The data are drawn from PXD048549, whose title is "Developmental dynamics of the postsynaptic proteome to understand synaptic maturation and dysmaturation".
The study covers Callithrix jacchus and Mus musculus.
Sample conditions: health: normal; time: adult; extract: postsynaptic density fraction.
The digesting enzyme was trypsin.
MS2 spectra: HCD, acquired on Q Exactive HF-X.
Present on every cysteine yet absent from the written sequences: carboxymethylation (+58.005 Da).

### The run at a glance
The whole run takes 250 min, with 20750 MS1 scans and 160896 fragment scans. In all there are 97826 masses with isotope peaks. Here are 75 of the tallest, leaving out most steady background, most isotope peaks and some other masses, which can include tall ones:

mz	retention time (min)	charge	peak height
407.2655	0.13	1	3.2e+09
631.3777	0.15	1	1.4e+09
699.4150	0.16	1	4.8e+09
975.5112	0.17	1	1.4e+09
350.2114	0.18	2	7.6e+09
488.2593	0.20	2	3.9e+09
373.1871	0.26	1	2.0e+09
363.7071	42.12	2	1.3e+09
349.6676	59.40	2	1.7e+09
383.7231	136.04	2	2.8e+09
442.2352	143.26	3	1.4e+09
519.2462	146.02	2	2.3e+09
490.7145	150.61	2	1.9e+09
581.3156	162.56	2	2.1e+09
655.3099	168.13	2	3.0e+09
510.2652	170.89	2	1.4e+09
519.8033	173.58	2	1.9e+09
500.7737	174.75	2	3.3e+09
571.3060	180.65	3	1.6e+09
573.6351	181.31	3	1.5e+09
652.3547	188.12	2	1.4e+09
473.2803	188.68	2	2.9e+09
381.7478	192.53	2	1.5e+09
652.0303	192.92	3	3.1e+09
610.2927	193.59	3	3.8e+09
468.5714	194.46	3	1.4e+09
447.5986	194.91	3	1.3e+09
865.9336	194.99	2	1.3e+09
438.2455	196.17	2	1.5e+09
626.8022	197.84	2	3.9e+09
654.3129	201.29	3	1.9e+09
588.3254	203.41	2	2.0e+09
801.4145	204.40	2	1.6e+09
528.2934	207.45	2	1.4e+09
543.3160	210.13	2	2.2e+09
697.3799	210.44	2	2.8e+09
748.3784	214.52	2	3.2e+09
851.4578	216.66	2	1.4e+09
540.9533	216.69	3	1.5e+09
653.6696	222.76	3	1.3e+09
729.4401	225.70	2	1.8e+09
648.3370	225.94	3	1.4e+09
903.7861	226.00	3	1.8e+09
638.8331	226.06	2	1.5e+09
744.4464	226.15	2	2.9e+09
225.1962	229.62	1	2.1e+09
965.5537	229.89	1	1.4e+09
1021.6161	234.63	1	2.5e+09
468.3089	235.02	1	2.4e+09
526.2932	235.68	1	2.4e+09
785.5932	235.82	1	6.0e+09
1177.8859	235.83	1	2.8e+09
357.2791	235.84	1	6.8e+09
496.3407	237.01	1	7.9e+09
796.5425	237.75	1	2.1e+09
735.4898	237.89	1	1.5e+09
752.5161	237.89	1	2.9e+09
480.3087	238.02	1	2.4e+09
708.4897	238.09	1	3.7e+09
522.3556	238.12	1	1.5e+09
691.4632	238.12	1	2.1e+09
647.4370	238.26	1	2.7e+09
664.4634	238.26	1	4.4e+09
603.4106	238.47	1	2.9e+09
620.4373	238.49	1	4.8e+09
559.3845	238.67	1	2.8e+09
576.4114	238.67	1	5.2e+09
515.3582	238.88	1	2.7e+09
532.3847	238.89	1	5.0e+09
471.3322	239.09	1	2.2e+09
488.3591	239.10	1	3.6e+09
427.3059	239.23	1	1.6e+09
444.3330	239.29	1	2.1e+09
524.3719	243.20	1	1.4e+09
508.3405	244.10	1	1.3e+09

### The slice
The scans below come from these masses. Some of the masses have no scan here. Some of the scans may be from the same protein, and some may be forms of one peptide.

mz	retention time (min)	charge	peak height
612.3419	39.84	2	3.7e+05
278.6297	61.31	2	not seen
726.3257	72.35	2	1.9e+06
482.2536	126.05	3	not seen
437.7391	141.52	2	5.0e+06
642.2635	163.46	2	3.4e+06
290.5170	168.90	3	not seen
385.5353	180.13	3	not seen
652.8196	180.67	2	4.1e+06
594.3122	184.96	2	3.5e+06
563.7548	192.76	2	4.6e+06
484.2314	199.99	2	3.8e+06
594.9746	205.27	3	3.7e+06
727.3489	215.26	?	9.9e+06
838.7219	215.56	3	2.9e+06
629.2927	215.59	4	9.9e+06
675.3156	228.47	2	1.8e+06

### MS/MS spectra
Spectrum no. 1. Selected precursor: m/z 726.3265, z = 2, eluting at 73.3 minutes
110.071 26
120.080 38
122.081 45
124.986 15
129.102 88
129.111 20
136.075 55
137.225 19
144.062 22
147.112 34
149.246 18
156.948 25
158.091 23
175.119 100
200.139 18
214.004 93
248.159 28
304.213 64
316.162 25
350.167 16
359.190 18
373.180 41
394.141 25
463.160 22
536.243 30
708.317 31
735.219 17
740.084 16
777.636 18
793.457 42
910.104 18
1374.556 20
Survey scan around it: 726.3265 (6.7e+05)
Candidate sequences: no confident match

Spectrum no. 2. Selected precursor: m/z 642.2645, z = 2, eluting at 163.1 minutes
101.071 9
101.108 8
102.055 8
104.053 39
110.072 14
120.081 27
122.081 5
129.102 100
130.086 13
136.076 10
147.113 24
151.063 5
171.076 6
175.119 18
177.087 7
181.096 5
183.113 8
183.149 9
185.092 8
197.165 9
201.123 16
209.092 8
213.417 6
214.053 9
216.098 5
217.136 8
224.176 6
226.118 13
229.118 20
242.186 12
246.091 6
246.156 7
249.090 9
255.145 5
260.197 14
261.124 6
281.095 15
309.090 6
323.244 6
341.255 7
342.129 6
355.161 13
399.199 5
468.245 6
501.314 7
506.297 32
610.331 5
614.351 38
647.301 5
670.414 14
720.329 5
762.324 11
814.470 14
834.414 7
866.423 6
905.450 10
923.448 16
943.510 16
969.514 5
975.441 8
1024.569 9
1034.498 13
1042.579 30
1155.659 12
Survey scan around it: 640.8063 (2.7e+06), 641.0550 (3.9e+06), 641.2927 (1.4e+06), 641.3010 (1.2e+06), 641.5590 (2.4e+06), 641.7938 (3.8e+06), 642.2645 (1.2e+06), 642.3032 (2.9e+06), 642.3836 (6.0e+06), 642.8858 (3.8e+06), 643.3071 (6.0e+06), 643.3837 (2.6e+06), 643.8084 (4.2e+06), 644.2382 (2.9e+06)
Candidate sequences: {"FCNVDDDELR": "strong, 90%"}
Protein: Cullin associated and neddylation dissociated 1 (CAND1, F6XT20)
Peak assignments:
- Imm-E, 102.055
- Imm-F, 120.081
- y1, 175.119
- a2, 281.095
- b2, 309.090
- y5, 647.301
- y6, 762.324
- y8, 975.441

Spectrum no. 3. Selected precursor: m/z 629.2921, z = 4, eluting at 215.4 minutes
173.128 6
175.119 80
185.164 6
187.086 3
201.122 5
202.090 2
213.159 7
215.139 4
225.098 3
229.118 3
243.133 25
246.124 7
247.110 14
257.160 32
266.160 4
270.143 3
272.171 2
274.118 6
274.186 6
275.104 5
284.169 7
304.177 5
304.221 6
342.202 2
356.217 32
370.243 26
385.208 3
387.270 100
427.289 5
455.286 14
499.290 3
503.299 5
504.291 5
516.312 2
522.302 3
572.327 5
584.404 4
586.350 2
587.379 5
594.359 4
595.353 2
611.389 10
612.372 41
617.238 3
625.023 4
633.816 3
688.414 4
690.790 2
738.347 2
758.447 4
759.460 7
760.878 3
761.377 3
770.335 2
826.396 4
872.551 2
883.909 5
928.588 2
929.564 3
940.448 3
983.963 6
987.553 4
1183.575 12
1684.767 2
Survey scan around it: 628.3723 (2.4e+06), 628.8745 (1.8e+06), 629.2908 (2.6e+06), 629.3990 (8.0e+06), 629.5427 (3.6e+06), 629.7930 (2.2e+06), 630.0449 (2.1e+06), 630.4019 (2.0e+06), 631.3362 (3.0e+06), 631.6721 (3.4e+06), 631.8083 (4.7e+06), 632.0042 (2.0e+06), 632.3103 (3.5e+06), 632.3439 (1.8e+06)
Candidate sequences: {"ICSWSLDMLSHPQDSMELVHK": "strong, 90%"}
Protein: Cytoplasmic dynein 1 intermediate chain 2 (DYNC1I2, F6YXR6)
Peak assignments:
- a2, 247.110
- y2-H2O, 266.160
- b2, 275.104
- y2, 284.169
- y5-H2O++, 304.177
- b5-H2O, 617.238
- prec-NH3++++, 625.023
- y13++, 760.878
- y13++ isotope, 761.377
- b13-NH3++, 770.335
- y14++, 826.396
- y15++, 883.909
- y16++, 940.448
- y17++, 983.963
- y10, 1183.575

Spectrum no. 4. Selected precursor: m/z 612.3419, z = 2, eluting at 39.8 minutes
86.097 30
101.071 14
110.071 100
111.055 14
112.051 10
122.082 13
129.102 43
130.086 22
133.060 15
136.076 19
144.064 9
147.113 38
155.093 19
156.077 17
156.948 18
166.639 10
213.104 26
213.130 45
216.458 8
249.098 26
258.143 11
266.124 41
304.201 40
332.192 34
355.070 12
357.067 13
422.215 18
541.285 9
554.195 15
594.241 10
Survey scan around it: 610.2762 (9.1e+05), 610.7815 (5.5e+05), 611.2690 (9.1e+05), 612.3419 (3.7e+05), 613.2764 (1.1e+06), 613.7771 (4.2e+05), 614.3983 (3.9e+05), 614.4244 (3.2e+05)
Candidate sequences: no peptide assigned

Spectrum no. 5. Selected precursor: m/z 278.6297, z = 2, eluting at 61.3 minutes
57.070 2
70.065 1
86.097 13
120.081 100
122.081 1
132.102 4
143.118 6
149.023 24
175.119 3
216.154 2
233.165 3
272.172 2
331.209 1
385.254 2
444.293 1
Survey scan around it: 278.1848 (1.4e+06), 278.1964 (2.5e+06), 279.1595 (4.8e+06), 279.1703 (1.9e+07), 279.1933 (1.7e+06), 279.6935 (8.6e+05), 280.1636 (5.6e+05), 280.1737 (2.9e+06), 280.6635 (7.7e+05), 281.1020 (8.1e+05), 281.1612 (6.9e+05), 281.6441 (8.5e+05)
Candidate sequences: unassigned

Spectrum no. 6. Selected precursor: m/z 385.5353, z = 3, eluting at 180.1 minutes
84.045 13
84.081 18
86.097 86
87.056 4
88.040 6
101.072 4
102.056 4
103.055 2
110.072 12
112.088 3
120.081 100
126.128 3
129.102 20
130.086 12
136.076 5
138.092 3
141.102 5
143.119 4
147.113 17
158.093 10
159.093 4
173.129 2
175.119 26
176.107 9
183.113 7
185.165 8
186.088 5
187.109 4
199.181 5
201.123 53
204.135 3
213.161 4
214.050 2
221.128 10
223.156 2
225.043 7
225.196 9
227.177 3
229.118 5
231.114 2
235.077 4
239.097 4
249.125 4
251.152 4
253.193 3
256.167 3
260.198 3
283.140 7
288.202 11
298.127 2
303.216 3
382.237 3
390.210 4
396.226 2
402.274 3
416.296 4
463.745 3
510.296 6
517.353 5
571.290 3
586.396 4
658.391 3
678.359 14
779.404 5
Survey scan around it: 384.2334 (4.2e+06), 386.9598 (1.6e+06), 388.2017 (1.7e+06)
Candidate sequences: {"DLFTCTIKR": "very strong, 99%"}
Protein: Cullin associated and neddylation dissociated 1 (CAND1, F6XT20)
Peak assignments:
- Imm-K-NH3, 84.081
- Imm-L/I, 86.097
- a1, 88.040
- Imm-R-NH3, 112.088
- Imm-F, 120.081
- y1-NH3, 158.093
- y1, 175.119
- a2, 201.123
- internal FT-CO, 221.128
- b2, 229.118
- internal FT-H2O, 231.114
- internal FT, 249.125
- y2, 303.216
- y6++, 390.210
- y3, 416.296
- y7++, 463.745
- y4, 517.353
- y5, 678.359
- y6, 779.404

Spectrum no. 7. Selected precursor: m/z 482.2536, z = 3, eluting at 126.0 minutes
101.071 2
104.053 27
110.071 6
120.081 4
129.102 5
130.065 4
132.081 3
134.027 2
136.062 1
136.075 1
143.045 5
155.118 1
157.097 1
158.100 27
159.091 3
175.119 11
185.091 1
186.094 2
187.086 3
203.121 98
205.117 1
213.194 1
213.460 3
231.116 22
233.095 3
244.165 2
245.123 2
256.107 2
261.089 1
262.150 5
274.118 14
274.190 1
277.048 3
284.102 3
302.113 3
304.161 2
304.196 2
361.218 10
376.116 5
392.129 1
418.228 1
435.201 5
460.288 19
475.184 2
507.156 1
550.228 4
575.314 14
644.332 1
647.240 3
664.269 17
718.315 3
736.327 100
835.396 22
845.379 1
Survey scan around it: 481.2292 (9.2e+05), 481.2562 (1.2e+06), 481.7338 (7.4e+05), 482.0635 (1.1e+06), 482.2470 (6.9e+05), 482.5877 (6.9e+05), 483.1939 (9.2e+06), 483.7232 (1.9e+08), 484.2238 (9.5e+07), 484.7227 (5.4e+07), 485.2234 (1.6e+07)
Candidate sequences: unidentified

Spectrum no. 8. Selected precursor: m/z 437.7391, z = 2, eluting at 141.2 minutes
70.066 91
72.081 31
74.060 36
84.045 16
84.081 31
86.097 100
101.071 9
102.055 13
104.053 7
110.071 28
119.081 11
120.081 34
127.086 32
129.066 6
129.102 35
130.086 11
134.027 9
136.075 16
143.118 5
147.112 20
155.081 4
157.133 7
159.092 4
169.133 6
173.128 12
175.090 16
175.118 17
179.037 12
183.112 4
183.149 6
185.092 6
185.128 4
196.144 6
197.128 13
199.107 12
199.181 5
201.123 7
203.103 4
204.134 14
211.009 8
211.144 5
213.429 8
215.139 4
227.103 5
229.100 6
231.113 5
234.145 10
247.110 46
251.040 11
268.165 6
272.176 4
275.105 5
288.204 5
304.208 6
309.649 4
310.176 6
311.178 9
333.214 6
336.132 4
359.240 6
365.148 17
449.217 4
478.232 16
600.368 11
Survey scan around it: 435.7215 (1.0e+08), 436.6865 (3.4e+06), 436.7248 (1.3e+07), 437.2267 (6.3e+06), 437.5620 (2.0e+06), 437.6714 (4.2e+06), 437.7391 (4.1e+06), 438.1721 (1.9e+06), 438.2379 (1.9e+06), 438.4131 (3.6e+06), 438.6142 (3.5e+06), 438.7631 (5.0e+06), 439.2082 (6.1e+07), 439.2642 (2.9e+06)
Candidate sequences: {"CLGPLVSK": "strong, 90%"}
Protein: Cullin associated and neddylation dissociated 1 (CAND1, F6XT20)
Peak assignments:
- Imm-P, 70.066
- Imm-V, 72.081
- Imm-K-NH3, 84.081
- Imm-L/I, 86.097
- y1-H2O, 129.102
- y1-NH3, 130.086
- a1, 134.027
- y1, 147.112
- y4-NH3++, 215.139
- y2, 234.145
- a2, 247.110
- internal LGP, 268.165
- y5++, 272.176
- b2, 275.105
- y3, 333.214
- y6, 600.368

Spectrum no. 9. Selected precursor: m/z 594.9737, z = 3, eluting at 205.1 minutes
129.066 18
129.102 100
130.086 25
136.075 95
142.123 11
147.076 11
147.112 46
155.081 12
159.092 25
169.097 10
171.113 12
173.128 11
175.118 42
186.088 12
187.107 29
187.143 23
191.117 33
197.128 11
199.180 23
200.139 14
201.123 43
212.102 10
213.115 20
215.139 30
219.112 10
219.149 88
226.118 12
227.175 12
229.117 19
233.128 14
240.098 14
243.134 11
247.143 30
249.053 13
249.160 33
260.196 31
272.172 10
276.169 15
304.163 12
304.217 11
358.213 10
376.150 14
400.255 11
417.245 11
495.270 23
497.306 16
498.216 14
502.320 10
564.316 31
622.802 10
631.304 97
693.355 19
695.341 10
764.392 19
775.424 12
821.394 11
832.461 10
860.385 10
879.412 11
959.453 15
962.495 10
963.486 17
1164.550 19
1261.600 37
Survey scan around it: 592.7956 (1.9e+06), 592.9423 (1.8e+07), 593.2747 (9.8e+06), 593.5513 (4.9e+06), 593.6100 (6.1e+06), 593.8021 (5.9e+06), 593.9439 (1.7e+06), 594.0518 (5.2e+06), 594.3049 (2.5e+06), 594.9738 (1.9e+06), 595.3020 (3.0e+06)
Candidate sequences: {"VFFKPPTSDAEFLER": "very strong, 99%"}
Protein: PNMA family member 1 (PNMA1, F7FH11)
Peak assignments:
- y1, 175.118
- a2, 219.149
- b2, 247.143
- y2, 304.163
- y3, 417.245
- internal PPTSD, 498.216
- y4, 564.316
- y11++, 631.304
- y5, 693.355
- y6, 764.392
- y7, 879.412
- y10, 1164.550
- y11, 1261.600

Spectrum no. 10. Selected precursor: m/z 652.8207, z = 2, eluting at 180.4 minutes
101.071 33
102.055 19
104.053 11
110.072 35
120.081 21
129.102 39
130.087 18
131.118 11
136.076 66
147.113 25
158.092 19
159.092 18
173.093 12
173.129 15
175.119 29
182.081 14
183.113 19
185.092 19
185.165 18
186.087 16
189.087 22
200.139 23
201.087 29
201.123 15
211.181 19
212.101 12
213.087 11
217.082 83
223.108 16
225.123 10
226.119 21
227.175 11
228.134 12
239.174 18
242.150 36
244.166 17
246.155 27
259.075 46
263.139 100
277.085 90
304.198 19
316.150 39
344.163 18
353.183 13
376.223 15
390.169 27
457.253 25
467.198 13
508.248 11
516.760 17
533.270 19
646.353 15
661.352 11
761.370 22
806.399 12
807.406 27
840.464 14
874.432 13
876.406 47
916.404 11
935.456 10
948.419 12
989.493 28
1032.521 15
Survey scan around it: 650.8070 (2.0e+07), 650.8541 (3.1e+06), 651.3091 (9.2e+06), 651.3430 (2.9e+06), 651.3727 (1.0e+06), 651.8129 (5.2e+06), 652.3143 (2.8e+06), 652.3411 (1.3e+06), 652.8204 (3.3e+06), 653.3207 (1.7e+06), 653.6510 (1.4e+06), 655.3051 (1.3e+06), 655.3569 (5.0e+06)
Candidate sequences: {"SEVIDDLATDAR": "very strong, 99%"}
Protein: Sulfhydryl oxidase (GFER, U3EXV0)
Peak assignments:
- Imm-E, 102.055
- y1-NH3, 158.092
- y1, 175.119
- a2, 189.087
- b2, 217.082
- y2, 246.155
- b3, 316.150
- y5, 533.270
- y6, 646.353
- y7, 761.370
- y8, 876.406
- y9, 989.493

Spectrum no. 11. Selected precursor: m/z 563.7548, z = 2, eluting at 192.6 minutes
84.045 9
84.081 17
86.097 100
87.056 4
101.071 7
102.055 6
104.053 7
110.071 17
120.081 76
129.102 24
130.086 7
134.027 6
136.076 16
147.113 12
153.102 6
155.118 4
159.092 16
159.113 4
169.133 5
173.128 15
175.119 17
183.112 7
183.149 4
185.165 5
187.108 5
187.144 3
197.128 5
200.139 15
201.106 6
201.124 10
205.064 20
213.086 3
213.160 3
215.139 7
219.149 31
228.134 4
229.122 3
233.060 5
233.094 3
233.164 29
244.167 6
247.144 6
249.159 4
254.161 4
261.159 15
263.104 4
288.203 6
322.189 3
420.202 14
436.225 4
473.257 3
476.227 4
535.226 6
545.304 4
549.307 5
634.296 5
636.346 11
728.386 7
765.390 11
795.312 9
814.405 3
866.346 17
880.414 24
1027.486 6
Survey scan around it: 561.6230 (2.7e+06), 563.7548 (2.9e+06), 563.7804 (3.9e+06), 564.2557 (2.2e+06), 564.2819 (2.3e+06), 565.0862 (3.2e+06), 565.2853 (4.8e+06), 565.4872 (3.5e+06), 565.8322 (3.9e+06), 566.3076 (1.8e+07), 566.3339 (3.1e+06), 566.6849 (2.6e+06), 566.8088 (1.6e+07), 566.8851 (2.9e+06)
Candidate sequences: {"LFACVDGMGR": "strong, 95%"}
Protein: Cytoplasmic dynein 1 intermediate chain 2 (DYNC1I2, F6YXR6) (or a close relative)
Peak assignments:
- Imm-L/I, 86.097
- Imm-M, 104.053
- Imm-F, 120.081
- y1, 175.119
- internal AC-CO, 205.064
- internal AC, 233.060
- a2, 233.164
- b2, 261.159
- y4, 420.202
- y5, 535.226
- y6, 634.296
- y7, 795.312
- y8, 866.346

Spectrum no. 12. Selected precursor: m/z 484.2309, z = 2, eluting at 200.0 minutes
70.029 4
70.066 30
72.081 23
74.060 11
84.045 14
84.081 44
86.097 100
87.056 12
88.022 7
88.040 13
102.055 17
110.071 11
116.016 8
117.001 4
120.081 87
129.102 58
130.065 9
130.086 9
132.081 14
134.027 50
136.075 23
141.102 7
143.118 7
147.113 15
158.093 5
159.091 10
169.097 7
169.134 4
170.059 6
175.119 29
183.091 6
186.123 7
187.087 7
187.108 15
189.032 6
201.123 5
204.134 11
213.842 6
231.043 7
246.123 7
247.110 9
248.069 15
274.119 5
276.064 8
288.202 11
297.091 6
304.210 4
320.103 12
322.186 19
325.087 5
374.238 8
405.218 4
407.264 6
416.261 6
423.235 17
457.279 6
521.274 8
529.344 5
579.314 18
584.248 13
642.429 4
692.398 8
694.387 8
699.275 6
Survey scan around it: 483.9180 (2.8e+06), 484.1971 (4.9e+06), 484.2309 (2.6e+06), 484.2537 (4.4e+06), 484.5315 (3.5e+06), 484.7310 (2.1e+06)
Candidate sequences: {"NCIGDFLK": "very strong, 98%"}
Protein: Cullin associated and neddylation dissociated 1 (CAND1, F6XT20)
Peak assignments:
- Imm-K-NH3, 84.081
- Imm-L/I, 86.097
- a1, 87.056
- Imm-D, 88.040
- Imm-F, 120.081
- y1-H2O, 129.102
- y1-NH3, 130.086
- y1, 147.113
- a2, 248.069
- b2, 276.064
- y3, 407.264
- y5, 579.314
- y6, 692.398

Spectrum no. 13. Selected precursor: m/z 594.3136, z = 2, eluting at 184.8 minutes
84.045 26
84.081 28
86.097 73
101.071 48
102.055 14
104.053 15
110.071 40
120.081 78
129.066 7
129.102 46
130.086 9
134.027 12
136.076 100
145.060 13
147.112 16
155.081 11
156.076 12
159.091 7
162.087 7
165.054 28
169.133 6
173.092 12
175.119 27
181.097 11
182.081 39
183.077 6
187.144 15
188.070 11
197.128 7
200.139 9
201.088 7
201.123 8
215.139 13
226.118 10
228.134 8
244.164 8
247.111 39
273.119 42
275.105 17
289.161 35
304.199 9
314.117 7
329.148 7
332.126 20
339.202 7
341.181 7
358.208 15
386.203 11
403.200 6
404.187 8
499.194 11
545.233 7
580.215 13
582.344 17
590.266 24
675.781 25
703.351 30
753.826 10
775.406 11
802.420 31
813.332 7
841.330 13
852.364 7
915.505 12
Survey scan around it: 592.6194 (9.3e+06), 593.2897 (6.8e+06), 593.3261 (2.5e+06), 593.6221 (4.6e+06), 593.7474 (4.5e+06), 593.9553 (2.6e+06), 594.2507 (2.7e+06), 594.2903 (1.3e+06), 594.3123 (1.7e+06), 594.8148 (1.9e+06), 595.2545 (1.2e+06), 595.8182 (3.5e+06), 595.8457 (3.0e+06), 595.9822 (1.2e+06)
Candidate sequences: {"SGQIVLWDNR": "very strong, 99%"}
Protein: Cytoplasmic dynein 1 intermediate chain 2 (DYNC1I2, F6YXR6) (or a close relative)
Peak assignments:
- Imm-Q-NH3, 84.045
- Imm-L/I, 86.097
- Imm-Q, 101.071
- b2, 145.060
- Imm-W, 159.091
- y1, 175.119
- b3, 273.119
- y2, 289.161
- a4, 358.208
- b4, 386.203
- y3, 404.187
- y4, 590.266
- y5, 703.351
- y6, 802.420
- y7, 915.505

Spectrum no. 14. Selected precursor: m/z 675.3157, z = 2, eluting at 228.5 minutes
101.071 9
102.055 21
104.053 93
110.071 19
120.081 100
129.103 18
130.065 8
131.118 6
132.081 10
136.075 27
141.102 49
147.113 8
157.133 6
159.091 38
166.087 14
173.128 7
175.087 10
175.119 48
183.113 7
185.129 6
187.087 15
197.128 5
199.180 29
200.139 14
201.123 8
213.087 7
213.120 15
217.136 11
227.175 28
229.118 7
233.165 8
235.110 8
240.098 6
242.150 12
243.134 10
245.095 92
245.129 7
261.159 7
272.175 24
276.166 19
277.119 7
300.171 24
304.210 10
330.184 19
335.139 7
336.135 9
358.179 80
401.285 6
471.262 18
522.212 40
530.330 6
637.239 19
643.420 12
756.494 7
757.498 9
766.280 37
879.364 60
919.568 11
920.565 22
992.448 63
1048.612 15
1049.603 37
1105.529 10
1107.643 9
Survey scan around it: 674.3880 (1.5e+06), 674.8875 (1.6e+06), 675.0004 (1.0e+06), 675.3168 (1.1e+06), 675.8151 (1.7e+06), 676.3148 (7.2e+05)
Candidate sequences: {"(ac)-AMILLEDWCR": "very strong, 99%"}
Protein: PNMA family member 1 (PNMA1, F7FH11)
Peak assignments:
- Imm-E, 102.055
- Imm-M, 104.053
- Imm-W, 159.091
- y1, 175.119
- internal IL-CO, 199.180
- internal MI-CO, 217.136
- internal IL, 227.175
- internal LE, 243.134
- b2, 245.095
- internal MI, 245.129
- a3, 330.184
- y2, 336.135
- b3, 358.179
- b4, 471.262
- y3, 522.212
- y4, 637.239
- y5, 766.280
- y6, 879.364
- y7, 992.448
- y8, 1105.529

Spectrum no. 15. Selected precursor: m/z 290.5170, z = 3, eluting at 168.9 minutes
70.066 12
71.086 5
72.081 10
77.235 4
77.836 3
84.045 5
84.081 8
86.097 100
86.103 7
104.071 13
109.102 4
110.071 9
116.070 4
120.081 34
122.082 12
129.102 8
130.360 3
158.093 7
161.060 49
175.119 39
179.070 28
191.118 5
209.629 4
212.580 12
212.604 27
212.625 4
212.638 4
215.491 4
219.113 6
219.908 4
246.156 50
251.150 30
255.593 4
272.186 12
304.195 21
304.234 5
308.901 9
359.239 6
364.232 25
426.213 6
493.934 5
Candidate sequences: {"LHLFLAR": "strong, 90%"}
Protein: PNMA family member 1 (PNMA1, F7FH11)
Peak assignments:
- Imm-L/I, 86.097
- Imm-H, 110.071
- Imm-F, 120.081
- y1-NH3, 158.093
- y1, 175.119
- y2, 246.156
- b2, 251.150
- y3, 359.239
- b3, 364.232

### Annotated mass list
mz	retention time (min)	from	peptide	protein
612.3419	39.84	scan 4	unknown	-
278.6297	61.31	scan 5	unknown	-
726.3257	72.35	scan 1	unknown	-
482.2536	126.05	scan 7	unknown	-
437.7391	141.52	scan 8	CLGPLVSK	CAND1
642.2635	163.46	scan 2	FCNVDDDELR	CAND1
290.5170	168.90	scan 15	LHLFLAR	PNMA1
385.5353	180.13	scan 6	DLFTCTIKR	CAND1
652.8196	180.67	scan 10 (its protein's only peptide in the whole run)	SEVIDDLATDAR	GFER (rests on one peptide)
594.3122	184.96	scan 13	SGQIVLWDNR	DYNC1I2 (or a close relative)
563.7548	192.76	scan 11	LFACVDGMGR	DYNC1I2 (or a close relative)
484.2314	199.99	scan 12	NCIGDFLK	CAND1
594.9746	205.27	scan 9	VFFKPPTSDAEFLER	PNMA1
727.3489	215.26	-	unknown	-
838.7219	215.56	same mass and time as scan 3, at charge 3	ICSWSLDMLSHPQDSMELVHK	DYNC1I2
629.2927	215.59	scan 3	ICSWSLDMLSHPQDSMELVHK	DYNC1I2
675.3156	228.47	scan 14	(ac)-AMILLEDWCR	PNMA1

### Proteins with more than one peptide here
- Scans 2, 6, 8 and 12: 4 peptides of Cullin associated and neddylation dissociated 1 (CAND1, F6XT20). These scans cover residues 71-78, 263-272, 567-575 and 1006-1013 of its 1230 residues.
- Scans 3, 11 and 13: 3 peptides of Cytoplasmic dynein 1 intermediate chain 2 (DYNC1I2, F6YXR6). These scans cover residues 366-375, 419-439 and 551-560 of its 650 residues. 2 of the peptides could also come from a close relative.
- Scans 9, 14 and 15: 3 peptides of PNMA family member 1 (PNMA1, F7FH11). These scans cover residues 2-11 and 90-111 of its 353 residues.